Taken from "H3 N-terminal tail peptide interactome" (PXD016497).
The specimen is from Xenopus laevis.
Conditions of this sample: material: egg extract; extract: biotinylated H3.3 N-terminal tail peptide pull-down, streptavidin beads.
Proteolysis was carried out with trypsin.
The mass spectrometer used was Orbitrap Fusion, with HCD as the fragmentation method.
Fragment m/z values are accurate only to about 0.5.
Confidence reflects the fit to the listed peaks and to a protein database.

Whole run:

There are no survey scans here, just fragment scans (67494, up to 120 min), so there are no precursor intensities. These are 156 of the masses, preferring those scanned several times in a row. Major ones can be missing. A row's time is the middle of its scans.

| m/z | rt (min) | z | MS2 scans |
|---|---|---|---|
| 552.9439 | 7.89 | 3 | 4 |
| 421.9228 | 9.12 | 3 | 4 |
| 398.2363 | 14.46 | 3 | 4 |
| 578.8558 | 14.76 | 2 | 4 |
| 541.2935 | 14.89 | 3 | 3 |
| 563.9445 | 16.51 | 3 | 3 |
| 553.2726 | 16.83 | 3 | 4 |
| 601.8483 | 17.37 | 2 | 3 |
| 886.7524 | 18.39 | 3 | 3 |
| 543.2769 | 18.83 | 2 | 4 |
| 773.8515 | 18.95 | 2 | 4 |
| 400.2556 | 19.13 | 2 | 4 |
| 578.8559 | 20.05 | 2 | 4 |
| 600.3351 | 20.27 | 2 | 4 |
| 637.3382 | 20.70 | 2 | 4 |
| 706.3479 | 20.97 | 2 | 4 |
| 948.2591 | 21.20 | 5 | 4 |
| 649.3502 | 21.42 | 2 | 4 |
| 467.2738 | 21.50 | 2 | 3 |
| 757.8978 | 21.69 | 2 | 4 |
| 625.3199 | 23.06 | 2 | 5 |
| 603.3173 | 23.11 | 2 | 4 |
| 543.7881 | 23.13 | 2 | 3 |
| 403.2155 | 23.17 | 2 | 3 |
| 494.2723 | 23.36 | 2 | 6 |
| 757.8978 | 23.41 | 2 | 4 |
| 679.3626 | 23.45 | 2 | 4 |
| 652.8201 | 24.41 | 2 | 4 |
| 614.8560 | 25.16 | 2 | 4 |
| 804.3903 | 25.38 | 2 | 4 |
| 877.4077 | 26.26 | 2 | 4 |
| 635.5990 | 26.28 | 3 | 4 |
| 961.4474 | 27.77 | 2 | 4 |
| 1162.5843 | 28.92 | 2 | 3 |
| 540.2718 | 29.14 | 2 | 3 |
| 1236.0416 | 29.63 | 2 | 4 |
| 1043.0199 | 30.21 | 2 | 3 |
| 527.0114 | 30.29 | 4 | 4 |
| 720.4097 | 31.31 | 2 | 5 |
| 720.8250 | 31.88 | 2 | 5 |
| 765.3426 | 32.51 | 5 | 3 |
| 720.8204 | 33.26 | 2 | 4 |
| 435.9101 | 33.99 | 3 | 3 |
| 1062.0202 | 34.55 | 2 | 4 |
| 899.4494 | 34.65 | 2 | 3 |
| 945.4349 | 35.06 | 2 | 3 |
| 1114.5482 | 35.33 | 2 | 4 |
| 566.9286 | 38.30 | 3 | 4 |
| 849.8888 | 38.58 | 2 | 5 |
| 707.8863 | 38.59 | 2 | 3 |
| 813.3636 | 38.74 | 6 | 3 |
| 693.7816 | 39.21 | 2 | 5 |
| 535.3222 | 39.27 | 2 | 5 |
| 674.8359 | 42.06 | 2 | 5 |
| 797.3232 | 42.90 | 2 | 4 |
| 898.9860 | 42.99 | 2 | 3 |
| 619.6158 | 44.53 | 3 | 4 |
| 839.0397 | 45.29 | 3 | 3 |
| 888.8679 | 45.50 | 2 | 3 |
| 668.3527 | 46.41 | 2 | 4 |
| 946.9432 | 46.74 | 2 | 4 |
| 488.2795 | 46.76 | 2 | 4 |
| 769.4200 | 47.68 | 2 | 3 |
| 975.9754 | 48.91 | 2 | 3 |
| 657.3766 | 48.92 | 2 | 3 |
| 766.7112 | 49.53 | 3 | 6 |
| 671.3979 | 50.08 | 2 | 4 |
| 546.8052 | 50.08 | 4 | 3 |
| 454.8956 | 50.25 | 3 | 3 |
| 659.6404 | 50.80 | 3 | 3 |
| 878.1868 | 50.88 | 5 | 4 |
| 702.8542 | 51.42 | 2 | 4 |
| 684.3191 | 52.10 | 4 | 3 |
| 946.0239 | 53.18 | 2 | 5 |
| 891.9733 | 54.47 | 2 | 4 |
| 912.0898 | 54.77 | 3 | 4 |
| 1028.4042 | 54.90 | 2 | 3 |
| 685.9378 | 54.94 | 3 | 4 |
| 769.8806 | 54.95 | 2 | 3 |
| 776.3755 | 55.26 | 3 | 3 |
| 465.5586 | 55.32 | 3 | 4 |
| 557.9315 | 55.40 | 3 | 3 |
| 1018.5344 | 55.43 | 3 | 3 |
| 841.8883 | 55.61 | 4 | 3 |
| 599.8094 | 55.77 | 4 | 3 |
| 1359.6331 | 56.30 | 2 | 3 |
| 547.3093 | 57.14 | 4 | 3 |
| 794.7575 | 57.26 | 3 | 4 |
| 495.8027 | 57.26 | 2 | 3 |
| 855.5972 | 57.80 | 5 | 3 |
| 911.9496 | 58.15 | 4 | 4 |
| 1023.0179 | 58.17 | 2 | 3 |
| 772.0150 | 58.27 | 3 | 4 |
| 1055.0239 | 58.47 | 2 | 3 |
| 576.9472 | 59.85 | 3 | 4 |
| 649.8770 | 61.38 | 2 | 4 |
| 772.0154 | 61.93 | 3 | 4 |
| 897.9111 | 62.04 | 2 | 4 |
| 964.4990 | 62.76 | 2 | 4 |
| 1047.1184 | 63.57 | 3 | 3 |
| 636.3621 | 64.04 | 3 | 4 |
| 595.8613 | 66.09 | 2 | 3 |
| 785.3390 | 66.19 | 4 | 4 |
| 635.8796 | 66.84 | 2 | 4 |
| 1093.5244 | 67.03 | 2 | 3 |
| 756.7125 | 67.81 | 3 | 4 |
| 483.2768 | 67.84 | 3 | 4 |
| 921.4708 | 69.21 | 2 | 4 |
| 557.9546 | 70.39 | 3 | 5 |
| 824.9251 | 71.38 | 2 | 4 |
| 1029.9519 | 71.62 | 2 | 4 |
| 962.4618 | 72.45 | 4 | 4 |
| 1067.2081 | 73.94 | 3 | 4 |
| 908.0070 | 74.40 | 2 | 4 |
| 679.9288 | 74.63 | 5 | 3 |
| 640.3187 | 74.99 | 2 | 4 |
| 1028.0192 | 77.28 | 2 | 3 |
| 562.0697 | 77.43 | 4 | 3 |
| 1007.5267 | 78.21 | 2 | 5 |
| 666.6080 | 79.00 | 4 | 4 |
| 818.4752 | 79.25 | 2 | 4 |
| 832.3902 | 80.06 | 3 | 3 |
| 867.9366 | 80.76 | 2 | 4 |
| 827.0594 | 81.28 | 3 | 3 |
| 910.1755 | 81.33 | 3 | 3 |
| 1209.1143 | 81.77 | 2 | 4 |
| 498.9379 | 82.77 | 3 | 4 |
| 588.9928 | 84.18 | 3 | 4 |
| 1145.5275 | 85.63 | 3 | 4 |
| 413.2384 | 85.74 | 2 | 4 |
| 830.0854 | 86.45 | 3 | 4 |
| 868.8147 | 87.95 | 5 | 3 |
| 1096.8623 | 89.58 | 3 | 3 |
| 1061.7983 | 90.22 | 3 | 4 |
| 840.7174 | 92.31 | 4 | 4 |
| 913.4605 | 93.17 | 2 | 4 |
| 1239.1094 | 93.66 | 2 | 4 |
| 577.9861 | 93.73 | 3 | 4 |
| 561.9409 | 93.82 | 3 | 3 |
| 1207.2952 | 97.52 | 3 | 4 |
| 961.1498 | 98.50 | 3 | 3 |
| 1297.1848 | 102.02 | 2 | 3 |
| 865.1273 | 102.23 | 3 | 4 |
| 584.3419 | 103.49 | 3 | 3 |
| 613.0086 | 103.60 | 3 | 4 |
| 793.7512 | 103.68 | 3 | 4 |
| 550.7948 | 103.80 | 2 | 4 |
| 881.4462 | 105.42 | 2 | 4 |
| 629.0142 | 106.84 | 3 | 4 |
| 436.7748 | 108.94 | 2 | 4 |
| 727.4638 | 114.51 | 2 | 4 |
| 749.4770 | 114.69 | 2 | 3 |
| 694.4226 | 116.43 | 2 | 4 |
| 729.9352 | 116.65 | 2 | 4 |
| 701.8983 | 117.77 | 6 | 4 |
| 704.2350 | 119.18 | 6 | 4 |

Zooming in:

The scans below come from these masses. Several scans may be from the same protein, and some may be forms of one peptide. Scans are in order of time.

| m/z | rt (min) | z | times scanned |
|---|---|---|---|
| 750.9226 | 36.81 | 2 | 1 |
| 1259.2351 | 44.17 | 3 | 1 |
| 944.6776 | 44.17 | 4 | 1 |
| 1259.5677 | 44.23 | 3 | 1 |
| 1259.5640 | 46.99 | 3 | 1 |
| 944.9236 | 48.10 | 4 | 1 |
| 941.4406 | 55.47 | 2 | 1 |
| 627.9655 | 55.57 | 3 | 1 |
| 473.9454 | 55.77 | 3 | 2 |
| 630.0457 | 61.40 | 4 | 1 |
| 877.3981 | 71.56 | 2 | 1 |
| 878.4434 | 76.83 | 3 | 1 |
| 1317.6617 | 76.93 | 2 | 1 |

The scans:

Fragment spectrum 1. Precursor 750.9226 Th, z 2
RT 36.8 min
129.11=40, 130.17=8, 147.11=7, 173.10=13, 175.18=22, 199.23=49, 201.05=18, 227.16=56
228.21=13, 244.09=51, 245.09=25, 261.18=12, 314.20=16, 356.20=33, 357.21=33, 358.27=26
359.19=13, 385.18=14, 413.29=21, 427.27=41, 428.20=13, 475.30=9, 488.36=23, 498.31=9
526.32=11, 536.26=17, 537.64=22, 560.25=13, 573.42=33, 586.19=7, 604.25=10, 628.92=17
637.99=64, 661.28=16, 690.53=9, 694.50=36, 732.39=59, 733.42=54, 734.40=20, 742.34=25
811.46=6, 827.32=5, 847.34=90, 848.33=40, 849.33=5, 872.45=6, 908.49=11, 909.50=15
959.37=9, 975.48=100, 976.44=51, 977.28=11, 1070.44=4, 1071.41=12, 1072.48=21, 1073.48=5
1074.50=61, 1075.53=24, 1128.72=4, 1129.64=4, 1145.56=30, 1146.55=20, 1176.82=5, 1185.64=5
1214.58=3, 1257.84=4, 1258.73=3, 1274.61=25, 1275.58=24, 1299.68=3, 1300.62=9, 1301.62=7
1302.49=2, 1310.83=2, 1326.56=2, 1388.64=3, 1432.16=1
Possible identities: {"LLEAVKDATNTGIR": 0.99}
Protein: Methionine aminopeptidase 2 (METAP2, A0A974DBE3)
Assignments:
mz,ion
975.48,y9
847.34,y8
637.99,y12²⁺
1074.50,y10
732.39,y7
227.16,b2
976.44,y9 iso1
199.23,a2
427.27,b4
848.33,y8 iso1
694.50,y13²⁺
573.42,y11²⁺
356.20,b3
1145.56,y11
1274.61,y12
1275.58,y12 iso1
1075.53,y10 iso1
488.36,y9²⁺
175.18,y1
1146.55,y11 iso1
628.92,y12-H2O²⁺
661.28,y6
385.18,b7²⁺
560.25,y5
526.32,b5
498.31,a5
1185.64,a12
1326.56,b13

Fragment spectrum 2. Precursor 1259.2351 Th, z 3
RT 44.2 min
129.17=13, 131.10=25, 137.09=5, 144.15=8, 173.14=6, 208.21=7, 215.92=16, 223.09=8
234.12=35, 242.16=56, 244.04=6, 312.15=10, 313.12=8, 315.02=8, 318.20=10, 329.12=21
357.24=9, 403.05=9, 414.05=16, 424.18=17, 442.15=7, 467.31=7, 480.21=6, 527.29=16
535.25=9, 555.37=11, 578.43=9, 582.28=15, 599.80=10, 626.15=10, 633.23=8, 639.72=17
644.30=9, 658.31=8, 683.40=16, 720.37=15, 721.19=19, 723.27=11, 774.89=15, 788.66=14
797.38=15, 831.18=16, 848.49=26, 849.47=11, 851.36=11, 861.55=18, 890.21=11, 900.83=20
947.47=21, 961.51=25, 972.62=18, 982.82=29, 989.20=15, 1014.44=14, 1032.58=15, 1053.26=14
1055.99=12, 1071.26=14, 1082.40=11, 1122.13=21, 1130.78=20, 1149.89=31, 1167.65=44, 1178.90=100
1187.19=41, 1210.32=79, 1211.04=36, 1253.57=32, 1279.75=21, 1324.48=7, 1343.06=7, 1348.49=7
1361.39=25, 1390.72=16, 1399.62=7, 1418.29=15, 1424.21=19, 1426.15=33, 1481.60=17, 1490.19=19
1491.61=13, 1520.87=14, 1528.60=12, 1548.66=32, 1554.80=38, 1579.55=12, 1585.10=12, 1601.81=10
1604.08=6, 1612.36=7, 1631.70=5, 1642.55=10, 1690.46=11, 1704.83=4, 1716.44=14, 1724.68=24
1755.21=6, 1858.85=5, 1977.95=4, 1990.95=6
Possible identities: {"LQSPELEEEYGEKHMNGGVEEDENAIQGENSVSK": 0.90}
Protein: Methionine aminopeptidase 2 (METAP2, A0A974DBE3)
Assignments:
mz,ion
1178.90,y32³⁺
242.16,b2
1554.80,y28²⁺
234.12,y2
1253.57,precursor-H2O³⁺
1548.66,b28-H2O²⁺ or b28-NH3²⁺
1149.89,y31³⁺
848.49,y8
961.51,y9
1361.39,y25²⁺
1724.68,y31²⁺
329.12,b3
1279.75,y24²⁺
900.83,b15²⁺
1490.19,y27²⁺
527.29,a5
1390.72,y13
1032.58,y10
720.37,y7
797.38,b7
129.17,y1-H2O
1528.60,b27²⁺
555.37,b5
849.47,y8 iso1
312.15,b3-NH3
658.31,b17³⁺
1631.70,y15-NH3

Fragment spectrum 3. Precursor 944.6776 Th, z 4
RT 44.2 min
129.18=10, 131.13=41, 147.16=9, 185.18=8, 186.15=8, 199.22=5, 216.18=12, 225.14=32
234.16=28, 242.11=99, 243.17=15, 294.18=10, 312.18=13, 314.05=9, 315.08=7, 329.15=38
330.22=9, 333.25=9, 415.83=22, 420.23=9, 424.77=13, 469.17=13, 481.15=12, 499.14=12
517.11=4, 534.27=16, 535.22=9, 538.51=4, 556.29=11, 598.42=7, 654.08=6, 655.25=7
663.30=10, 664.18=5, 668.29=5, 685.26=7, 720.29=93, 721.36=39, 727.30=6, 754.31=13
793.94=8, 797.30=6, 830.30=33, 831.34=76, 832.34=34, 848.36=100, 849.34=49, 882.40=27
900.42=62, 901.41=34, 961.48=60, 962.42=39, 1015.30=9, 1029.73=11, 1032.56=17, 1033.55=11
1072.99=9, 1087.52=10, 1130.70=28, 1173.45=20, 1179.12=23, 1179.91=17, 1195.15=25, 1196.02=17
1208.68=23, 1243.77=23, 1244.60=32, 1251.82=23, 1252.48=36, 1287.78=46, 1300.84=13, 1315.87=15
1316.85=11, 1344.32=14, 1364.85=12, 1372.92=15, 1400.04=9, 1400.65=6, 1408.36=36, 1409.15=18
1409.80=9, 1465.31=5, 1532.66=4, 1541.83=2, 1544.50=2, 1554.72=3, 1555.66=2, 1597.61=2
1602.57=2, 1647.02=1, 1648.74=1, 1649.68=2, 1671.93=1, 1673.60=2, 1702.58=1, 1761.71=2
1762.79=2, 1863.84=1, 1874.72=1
The same neutral mass as scan 2, in a different charge state and at about the same time. The peaks in common include that scan's b7, y2, y7, y8, y9, y10, y28²⁺ and y32³⁺.
Possible identities: {"LQSPELEEEYGEKHMNGGVEEDENAIQGENSVSK": 0.99}
Protein: Methionine aminopeptidase 2 (METAP2, A0A974DBE3)
Assignments:
mz,ion
848.36,y8
242.11,b2
720.29,y7
831.34,y8-NH3
961.48,y9
849.34,y8 iso1
721.36,y7 iso1
962.42,y9 iso1
329.15,b3
1408.36,b25²⁺
832.34,y8-NH3 iso1
225.14,b2-NH3
234.16,y2
1179.12,y32³⁺
1032.56,y10
534.27,y5
1315.87,b23²⁺
1372.92,b24²⁺
424.77,y8²⁺
312.18,b3-NH3
216.18,y2-H2O
481.15,y9²⁺
1033.55,y10 iso1
663.30,y6
333.25,y3
420.23,y4
1015.30,b18²⁺
147.16,y1
797.30,b7
668.29,b6
664.18,y6 iso1
1532.66,b13
1554.72,y28²⁺
1648.74,y15

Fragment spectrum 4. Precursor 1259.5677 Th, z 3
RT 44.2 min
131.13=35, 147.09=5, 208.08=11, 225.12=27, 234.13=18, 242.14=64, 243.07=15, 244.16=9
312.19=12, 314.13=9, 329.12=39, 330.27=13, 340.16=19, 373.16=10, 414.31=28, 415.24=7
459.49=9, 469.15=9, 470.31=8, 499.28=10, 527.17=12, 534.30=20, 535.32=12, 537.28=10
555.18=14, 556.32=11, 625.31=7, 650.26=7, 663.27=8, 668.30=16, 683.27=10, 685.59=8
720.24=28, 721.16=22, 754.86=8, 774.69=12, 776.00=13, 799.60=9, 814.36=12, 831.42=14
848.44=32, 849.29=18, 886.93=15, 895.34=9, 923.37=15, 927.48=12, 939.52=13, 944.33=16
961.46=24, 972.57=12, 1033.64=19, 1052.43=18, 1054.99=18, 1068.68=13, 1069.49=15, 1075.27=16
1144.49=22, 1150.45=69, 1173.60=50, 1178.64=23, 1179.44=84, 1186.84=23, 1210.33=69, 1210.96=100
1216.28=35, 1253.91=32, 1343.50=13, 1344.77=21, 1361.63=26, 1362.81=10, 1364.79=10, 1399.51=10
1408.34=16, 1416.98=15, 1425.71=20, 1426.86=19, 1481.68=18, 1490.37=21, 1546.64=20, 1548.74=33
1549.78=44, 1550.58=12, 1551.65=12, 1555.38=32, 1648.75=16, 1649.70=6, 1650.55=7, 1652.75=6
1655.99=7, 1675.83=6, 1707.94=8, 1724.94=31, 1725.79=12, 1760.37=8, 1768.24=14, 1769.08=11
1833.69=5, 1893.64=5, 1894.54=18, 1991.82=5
Against scan 2, this peptide measures about 1.00 Da heavier. Recurring here: scan 2's b3, b5, y2, y7, y8, y9, y25²⁺ and y31²⁺.
Possible identities: {"LQSPELEEEYGEKHMN[Deamidated]GGVEEDENAIQGENSVSK": 0.65, "LQSPELEEEYGEKHMNGGVEEDENAIQGENSVSK at M+1": 0.15, "LQSPELEEEYGEKHMNGGVEEDEN[Deamidated]AIQGENSVSK": 0.10}
Either deamidation, or the instrument picked a heavier isotope.
Protein: Methionine aminopeptidase 2 (METAP2, A0A974DBE3)
Assignments (first sequence):
mz,ion
1210.96,b33³⁺
1179.44,y32³⁺
1150.45,y31³⁺
242.14,b2
329.12,b3
1548.74,b28-H2O²⁺
1253.91,precursor-H2O³⁺
848.44,y8
1555.38,y28²⁺
1724.94,y31²⁺
720.24,y7
225.12,b2-NH3
1361.63,y25²⁺
961.46,y9
534.30,y5
1481.68,y27-H2O²⁺
849.29,y8 iso1
234.13,y2
1648.75,y15
668.30,b6
555.18,b5
831.42,y8-NH3
1768.24,y32²⁺
939.52,b25³⁺
312.19,b3-NH3
537.28,b5-H2O
1399.51,b25-H2O²⁺
663.27,y6
650.26,b6-H2O
1652.75,b14-NH3
1649.70,y15 iso1
147.09,y1

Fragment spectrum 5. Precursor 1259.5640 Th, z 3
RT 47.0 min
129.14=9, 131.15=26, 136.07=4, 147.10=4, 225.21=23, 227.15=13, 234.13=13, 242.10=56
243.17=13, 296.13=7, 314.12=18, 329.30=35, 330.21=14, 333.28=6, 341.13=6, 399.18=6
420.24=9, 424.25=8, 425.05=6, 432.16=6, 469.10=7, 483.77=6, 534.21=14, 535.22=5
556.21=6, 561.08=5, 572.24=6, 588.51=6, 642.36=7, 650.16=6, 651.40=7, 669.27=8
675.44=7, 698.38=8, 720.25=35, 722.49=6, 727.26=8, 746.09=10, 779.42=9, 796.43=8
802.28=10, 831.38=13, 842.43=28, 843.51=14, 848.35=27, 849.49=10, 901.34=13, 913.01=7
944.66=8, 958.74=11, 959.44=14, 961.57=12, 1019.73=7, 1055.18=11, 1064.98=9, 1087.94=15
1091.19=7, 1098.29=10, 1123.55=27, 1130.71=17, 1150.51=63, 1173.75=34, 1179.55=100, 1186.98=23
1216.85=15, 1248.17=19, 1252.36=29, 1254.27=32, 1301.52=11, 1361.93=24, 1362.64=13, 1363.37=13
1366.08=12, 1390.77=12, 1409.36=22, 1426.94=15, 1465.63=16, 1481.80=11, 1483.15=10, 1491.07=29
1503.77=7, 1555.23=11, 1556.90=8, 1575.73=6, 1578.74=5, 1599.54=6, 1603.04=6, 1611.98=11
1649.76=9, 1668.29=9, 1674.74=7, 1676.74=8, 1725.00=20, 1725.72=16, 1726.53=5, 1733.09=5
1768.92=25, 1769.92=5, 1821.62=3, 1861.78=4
Compared with scan 2, this peptide measures about 0.99 Da heavier. Shared peaks include that scan's b3, y2, y7, y8, y9, y13, y28²⁺ and y31²⁺.
Possible identities: {"LQSPELEEEYGEKHMN[Deamidated]GGVEEDENAIQGENSVSK": 0.70, "other": 0.30}
Protein: Methionine aminopeptidase 2 (METAP2, A0A974DBE3), if the peptide is right
Assignments:
mz,ion
1179.55,y32³⁺
1150.51,y31³⁺
242.10,b2
720.25,y7
329.30,b3
1491.07,y27²⁺
848.35,y8
1361.93,y25²⁺
225.21,b2-NH3
1186.98,y22²⁺
1725.00,y31²⁺
1465.63,b26²⁺
534.21,y5
901.34,b15²⁺
831.38,y8-NH3
234.13,y2
1390.77,y13
961.57,y9
1481.80,y27-H2O²⁺
1611.98,y29²⁺
958.74,b16²⁺
1555.23,y28²⁺
849.49,y8 iso1
779.42,b7-H2O
1064.98,b19²⁺
420.24,y4
129.14,y1-H2O
651.40,b6-NH3
333.28,y3
535.22,y5 iso1
1861.78,y18
147.10,y1
136.07,Y immonium

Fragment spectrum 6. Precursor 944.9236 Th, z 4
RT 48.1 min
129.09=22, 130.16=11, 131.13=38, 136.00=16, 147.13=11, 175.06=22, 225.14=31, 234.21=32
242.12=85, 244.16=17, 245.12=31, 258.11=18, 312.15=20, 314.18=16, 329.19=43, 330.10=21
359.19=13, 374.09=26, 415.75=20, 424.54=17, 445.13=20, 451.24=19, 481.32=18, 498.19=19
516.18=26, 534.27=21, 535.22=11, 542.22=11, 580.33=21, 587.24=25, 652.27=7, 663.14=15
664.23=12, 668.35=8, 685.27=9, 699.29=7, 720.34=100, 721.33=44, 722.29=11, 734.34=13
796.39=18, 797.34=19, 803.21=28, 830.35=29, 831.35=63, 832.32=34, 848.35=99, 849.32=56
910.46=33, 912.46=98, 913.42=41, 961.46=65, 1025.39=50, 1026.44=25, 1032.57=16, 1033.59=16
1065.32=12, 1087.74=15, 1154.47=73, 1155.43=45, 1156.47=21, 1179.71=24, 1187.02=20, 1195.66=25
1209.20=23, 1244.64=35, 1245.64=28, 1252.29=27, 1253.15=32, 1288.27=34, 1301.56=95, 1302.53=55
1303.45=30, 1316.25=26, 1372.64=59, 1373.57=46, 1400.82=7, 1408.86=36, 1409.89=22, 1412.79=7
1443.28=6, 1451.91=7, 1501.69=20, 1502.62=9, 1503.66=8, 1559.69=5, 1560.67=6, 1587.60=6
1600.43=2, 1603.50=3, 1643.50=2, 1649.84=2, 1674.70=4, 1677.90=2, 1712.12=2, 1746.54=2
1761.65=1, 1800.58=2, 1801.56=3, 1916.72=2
Relative to scan 2, the neutral mass is about 0.98 Da heavier. Shared peaks include scan 2's b2, b3, b7, y2, y7, y8, y9 and y10.
Possible identities: {"LQSPELEEEYGEKHMN[Deamidated]GGVEEDENAIQGENSVSK": 0.75, "LQSPELEEEYGEKHMNGGVEEDEN[Deamidated]AIQGENSVSK": 0.05, "other": 0.20}
The doubt is over which residue is modified.
Protein: Methionine aminopeptidase 2 (METAP2, A0A974DBE3), if the peptide is right
Assignments (first sequence):
mz,ion
720.34,y7
848.35,y8
242.12,b2
961.46,y9
831.35,y8-NH3
1372.64,y13-H2O or b24²⁺
849.32,y8 iso1
721.33,y7 iso1
329.19,b3
1408.86,b25²⁺
832.32,y8-NH3 iso1
234.21,y2
225.14,b2-NH3
830.35,y8-H2O
516.18,y5-H2O
1316.25,b23²⁺
129.09,y1-H2O
534.27,y5
1187.02,y22²⁺
1501.69,y14-H2O
312.15,b3-NH3
797.34,b7
481.32,y9²⁺
796.39,b21³⁺
136.00,Y immonium
1032.57,y10
1065.32,b19²⁺
147.13,y1
668.35,b6

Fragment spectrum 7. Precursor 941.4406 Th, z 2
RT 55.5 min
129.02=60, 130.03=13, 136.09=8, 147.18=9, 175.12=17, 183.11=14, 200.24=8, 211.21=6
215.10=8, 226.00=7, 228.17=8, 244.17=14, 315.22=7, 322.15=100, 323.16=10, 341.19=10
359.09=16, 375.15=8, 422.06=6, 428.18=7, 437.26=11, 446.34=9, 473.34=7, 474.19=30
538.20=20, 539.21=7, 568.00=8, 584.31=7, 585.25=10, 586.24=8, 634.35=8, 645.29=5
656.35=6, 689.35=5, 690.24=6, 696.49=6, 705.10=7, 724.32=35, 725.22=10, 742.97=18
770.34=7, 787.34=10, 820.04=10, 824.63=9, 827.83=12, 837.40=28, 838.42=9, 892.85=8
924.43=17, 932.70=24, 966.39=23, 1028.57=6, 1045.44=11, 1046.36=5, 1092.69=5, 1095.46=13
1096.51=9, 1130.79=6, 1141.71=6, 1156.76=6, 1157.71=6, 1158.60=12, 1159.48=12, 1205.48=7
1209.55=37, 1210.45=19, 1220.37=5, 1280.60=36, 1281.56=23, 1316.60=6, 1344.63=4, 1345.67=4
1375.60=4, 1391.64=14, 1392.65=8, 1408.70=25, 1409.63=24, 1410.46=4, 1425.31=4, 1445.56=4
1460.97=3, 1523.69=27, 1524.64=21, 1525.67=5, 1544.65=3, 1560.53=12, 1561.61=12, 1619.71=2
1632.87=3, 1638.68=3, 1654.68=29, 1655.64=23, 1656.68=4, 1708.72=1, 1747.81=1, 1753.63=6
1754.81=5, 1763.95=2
Possible identities: {"KVMDQANEEIWTDFR": 0.99}
Protein: Methionine aminopeptidase 2 (METAP2, A0A974DBE3)
Assignments:
mz,ion
322.15,y2
1209.55,y9
1280.60,y10
724.32,y5
474.19,b4
1654.68,y13
837.40,y6
1523.69,y12
1408.70,y11
1409.63,y11 iso1
932.70,precursor-H2O²⁺
1655.64,y13 iso1
1281.56,y10 iso1
966.39,y7
1524.64,y12 iso1
538.20,y4
1210.45,y9 iso1
175.12,y1
359.09,b3
1391.64,y11-NH3
1095.46,y8
827.83,y13²⁺
1158.60,b10
437.26,y3
1045.44,b9
725.22,y5 iso1
585.25,b5-NH3
787.34,b7
341.19,b3-H2O
1096.51,y8 iso1
838.42,y6 iso1
1392.65,y11-NH3 iso1
200.24,a2
228.17,b2
770.34,b7-NH3
539.21,y4 iso1
584.31,b5-H2O
211.21,b2-NH3
656.35,b6-NH3
1753.63,y14
1316.60,a11
1046.36,b9 iso1
1754.81,y14 iso1
645.29,a6
1344.63,b11
1345.67,b11 iso1
1445.56,b12

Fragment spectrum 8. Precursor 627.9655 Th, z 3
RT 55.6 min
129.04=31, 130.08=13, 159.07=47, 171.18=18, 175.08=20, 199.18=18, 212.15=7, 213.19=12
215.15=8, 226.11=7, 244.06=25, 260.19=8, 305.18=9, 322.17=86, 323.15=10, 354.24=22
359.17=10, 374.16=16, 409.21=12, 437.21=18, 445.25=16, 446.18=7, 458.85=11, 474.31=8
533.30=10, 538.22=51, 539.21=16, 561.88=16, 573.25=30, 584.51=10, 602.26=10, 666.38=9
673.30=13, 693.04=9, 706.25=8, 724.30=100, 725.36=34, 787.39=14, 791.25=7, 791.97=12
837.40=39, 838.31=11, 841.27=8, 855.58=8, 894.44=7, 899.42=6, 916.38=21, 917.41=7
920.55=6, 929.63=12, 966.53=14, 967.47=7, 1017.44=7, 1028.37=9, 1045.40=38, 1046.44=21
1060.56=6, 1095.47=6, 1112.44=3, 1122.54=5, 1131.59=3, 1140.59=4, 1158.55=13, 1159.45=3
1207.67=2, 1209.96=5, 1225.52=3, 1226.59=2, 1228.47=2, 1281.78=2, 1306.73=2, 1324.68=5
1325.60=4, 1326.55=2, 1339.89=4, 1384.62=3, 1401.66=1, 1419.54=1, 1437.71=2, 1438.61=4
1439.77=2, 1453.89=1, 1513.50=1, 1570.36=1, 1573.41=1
The same neutral mass as scan 7, in a different charge state and at about the same time. Shared peaks include scan 7's y1, y2, y3, y4, y5, y6, y7 and y8.
Possible identities: {"KVMDQANEEIWTDFR": 0.99}
Protein: Methionine aminopeptidase 2 (METAP2, A0A974DBE3)
Assignments:
mz,ion
724.30,y5
322.17,y2
538.22,y4
159.07,W immonium
837.40,y6
1045.40,b9
725.36,y5 iso1
1046.44,b9 iso1
916.38,b8
175.08,y1
437.21,y3
539.21,y4 iso1
966.53,y7
787.39,b7
1158.55,b10
673.30,b6
838.31,y6 iso1
458.85,b8²⁺
602.26,b5
359.17,b3
1028.37,b9-NH3
305.18,y2-NH3
706.25,y5-H2O
474.31,b4
917.41,b8 iso1
967.47,y7 iso1
899.42,b8-NH3
1095.47,y8
1140.59,b10-H2O
1159.45,b10 iso1

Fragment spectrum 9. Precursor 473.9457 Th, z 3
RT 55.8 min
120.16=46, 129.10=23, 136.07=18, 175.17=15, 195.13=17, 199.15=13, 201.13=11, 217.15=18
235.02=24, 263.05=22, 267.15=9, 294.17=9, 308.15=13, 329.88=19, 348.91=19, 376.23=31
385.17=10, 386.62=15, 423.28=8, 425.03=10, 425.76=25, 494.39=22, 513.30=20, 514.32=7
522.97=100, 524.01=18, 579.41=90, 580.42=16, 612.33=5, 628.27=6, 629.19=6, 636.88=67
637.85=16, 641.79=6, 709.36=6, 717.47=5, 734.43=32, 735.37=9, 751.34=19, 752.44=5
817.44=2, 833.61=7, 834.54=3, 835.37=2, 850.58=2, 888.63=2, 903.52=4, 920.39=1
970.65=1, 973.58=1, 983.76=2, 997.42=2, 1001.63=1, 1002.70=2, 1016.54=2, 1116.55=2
Possible identities: {"FDLGHVPIRLPR": 0.99}
Protein: Methionine aminopeptidase 2 (METAP2, A0A974DBE3)
Assignments:
mz,ion
522.97,y9²⁺
579.41,y10²⁺
636.88,y11²⁺
120.16,F immonium
734.43,y6-NH3
376.23,b3 or y6²⁺
425.76,y7²⁺
235.02,a2
494.39,y8²⁺
263.05,b2
348.91,y9³⁺
751.34,y6
329.88,y8³⁺
217.15,b4²⁺
175.17,y1
386.62,y10³⁺
385.17,y3
425.03,y11³⁺
735.37,y6-NH3 iso1
833.61,y7-NH3
752.44,y6 iso1
834.54,y7-NH3 iso1
850.58,y7

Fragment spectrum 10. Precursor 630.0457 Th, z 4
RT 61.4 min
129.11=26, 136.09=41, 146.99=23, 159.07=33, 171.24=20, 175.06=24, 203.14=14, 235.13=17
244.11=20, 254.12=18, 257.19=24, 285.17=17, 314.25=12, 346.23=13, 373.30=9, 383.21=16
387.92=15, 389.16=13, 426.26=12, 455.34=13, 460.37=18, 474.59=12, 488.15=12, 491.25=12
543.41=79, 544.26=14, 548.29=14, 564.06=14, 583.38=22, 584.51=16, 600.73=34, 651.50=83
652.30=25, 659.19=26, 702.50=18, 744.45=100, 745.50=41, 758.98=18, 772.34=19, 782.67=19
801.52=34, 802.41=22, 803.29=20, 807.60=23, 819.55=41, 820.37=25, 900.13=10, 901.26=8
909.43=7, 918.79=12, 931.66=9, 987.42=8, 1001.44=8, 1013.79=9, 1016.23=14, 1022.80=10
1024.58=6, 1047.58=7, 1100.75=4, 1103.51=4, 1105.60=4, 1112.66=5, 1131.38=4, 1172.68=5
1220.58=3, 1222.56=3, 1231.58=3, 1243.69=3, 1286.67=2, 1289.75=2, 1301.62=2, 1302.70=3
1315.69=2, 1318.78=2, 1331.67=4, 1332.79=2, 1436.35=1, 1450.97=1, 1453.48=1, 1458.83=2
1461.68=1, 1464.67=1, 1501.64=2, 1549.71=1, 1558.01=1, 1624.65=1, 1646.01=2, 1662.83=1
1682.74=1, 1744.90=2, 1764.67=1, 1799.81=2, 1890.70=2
Possible identities: {"VMDQANEEIWTDFRQAAEAHR": 0.99}
Protein: Methionine aminopeptidase 2 (METAP2, A0A974DBE3)
Assignments:
mz,ion
744.45,y12²⁺
651.50,y11²⁺
543.41,y9²⁺
600.73,y10²⁺
159.07,W immonium
659.19,b6 or b11²⁺
175.06,y1
583.38,y5
383.21,y3
203.14,a2
346.23,b3
1022.80,y17²⁺
987.42,y16²⁺
1103.51,b19²⁺
1301.62,y11

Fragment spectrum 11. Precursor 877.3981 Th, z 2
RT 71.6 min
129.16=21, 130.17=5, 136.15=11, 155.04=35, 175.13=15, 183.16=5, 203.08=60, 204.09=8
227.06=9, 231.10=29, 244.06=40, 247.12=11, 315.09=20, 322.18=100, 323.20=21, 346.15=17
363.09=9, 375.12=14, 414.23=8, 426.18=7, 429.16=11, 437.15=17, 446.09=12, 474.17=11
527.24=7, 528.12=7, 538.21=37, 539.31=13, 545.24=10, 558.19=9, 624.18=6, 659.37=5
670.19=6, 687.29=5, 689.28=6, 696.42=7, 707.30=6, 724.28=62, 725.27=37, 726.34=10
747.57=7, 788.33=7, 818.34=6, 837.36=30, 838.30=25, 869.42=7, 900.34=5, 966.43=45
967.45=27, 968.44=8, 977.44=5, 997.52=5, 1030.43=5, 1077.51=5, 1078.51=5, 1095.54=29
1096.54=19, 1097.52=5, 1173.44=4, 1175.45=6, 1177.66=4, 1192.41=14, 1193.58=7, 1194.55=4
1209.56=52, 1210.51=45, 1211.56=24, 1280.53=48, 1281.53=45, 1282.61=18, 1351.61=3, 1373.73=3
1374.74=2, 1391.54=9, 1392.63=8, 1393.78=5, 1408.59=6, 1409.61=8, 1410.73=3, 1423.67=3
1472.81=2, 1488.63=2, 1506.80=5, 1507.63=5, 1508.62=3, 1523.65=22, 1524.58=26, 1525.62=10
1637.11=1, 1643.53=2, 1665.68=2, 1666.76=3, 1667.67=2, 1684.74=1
Against scan 7, the neutral mass is about 128.09 Da lighter. Shared peaks include scan 7's y5, y6, y7, y8, y9, y10, y11 and y12. Shifted by that mass: that scan's b3 to 231.10 (b2 here), b4 to 346.15 (b3 here), b7 to 659.37 (b6 here), b10 to 1030.43 (b9 here).
Possible identities: {"VMDQANEEIWTDFR": 0.99}
Protein: Methionine aminopeptidase 2 (METAP2, A0A974DBE3)
Assignments:
mz,ion
322.18,y2
724.28,y5
203.08,a2
1209.56,y9
1280.53,y10
1281.53,y10 iso1
1210.51,y9 iso1
966.43,y7
538.21,y4
725.27,y5 iso1
837.36,y6
1095.54,y8
231.10,b2
967.45,y7 iso1
1523.65,y12
1096.54,y8 iso1
437.15,y3
346.15,b3
175.13,y1
1192.41,y9-NH3
539.31,y4 iso1
446.09,a4
474.17,b4
545.24,b5
1391.54,y11-NH3
1392.63,y11-NH3 iso1
527.24,b5-H2O
788.33,b7
1193.58,y9-NH3 iso1
707.30,y5-NH3
1408.59,y11
659.37,b6
1077.51,y8-H2O
900.34,b8-NH3
1030.43,b9

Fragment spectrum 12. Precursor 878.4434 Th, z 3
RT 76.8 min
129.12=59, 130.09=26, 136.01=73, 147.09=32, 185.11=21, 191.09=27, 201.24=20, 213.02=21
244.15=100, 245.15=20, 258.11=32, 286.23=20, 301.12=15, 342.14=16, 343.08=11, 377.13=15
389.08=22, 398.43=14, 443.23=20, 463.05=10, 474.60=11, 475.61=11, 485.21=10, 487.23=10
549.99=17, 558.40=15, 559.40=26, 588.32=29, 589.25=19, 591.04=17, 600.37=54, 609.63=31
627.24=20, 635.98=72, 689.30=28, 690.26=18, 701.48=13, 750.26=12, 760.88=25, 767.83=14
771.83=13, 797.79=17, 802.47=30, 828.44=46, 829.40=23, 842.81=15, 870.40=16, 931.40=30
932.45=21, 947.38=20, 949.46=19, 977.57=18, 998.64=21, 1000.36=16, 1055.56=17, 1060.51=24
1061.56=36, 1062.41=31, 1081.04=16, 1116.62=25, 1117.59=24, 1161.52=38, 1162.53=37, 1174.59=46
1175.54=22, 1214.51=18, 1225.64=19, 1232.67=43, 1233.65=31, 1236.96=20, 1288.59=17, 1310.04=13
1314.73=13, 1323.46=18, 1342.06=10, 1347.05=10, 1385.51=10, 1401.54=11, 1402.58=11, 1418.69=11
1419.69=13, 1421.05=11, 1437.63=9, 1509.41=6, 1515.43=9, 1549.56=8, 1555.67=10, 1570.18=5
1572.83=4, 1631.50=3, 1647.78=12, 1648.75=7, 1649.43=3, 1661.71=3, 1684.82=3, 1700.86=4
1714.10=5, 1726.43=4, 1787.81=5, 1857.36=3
Possible identities: {"TGQDTEKDLGATAIATEEITAQLEK": 0.98}
Protein: Methionine aminopeptidase 2 (METAP2, A0A974DBE3)
Assignments:
mz,ion
635.98,b13-H2O²⁺
129.12,y1-H2O
600.37,b12-H2O²⁺
1174.59,y22²⁺
1232.67,y11
1161.52,y10
147.09,y1
258.11,y2-H2O
1233.65,y11 iso1
609.63,b12²⁺
931.40,y8
802.47,y7
588.32,y5
689.30,y6
1116.62,y21²⁺ or b11
1060.51,y9
389.08,y3
932.45,y8 iso1
1214.51,y11-H2O
1288.59,b13
701.48,b14²⁺
1402.58,b14 iso1
1401.54,b14
485.21,b5-H2O
1684.82,b17-H2O

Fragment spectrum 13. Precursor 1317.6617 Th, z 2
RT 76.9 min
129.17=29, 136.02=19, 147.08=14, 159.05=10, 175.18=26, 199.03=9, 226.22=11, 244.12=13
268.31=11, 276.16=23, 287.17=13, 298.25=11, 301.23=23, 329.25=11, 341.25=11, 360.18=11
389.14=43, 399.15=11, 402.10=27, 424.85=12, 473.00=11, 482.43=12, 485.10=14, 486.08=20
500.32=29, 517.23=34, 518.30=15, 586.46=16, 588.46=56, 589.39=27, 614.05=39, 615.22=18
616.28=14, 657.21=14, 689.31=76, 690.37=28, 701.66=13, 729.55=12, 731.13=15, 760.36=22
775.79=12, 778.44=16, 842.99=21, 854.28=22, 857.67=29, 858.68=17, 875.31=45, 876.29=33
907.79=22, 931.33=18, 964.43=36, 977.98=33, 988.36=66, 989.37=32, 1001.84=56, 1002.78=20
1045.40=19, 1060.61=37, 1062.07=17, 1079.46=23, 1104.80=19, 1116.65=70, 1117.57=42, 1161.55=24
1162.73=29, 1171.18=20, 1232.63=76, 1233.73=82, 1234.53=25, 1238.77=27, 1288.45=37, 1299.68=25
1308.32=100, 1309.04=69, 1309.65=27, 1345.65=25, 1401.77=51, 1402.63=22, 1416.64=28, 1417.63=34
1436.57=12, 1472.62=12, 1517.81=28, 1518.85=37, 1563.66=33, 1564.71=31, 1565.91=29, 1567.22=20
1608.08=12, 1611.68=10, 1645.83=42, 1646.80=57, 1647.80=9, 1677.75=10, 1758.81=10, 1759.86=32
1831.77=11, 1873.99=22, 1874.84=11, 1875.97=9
Possible identities: {"TGQDTEKDLGATAIATEEITAQLEK at M+1": 0.99}
Protein: Methionine aminopeptidase 2 (METAP2, A0A974DBE3)
Assignments:
mz,ion
1308.32,precursor-H2O²⁺
1232.63,y11
689.31,y6
1116.65,b11 or y21²⁺
1309.04,precursor-NH3²⁺
988.36,b9
588.46,y5
1001.84,y19²⁺
1401.77,b14
875.31,b8
389.14,y3
1645.83,y16
1060.61,y9
1288.45,b13
517.23,y4
989.37,b9 iso1
500.32,y4-NH3
129.17,y1-H2O
1416.64,y13
1517.81,y14
690.37,y6 iso1
589.39,y5 iso1
402.10,b4
1345.65,y12
1161.55,y10
276.16,y2
1402.63,b14 iso1
1873.99,y18
760.36,b7
486.08,b5-NH3
1045.40,b10
931.33,y8
518.30,y4 iso1
147.08,y1
485.10,b5-H2O
287.17,b3
1472.62,b15
1831.77,b18
1874.84,y18 iso1
159.05,b2
1758.81,y17

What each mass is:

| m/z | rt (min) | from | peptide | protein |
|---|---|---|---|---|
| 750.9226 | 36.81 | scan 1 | LLEAVKDATNTGIR | METAP2 |
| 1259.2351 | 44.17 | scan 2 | LQSPELEEEYGEKHMNGGVEEDENAIQGENSVSK | METAP2 |
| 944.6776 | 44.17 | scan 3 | LQSPELEEEYGEKHMNGGVEEDENAIQGENSVSK | METAP2 |
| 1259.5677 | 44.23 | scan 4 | LQSPELEEEYGEKHMN[Deamidated]GGVEEDENAIQGENSVSK (uncertain) | METAP2 |
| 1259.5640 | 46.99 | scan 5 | LQSPELEEEYGEKHMN[Deamidated]GGVEEDENAIQGENSVSK (uncertain) | METAP2, if the peptide is right |
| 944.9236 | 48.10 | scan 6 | LQSPELEEEYGEKHMN[Deamidated]GGVEEDENAIQGENSVSK (uncertain) | METAP2, if the peptide is right |
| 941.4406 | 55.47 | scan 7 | KVMDQANEEIWTDFR | METAP2 |
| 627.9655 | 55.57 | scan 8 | KVMDQANEEIWTDFR | METAP2 |
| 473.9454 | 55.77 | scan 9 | FDLGHVPIRLPR | METAP2 |
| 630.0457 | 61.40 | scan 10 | VMDQANEEIWTDFRQAAEAHR | METAP2 |
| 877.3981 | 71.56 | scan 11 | VMDQANEEIWTDFR | METAP2 |
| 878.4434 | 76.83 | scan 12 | TGQDTEKDLGATAIATEEITAQLEK | METAP2 |
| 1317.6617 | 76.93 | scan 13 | TGQDTEKDLGATAIATEEITAQLEK at M+1 | METAP2 |

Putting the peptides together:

- Scans 1, 2, 3, 4, 7, 8, 9, 10, 11, 12 and 13: 7 peptides of Methionine aminopeptidase 2 (METAP2, A0A974DBE3). These scans cover residues 8-41, 54-78, 161-182, 281-294 and 392-403 of its 483 residues. Scans 5 and 6 may belong here too.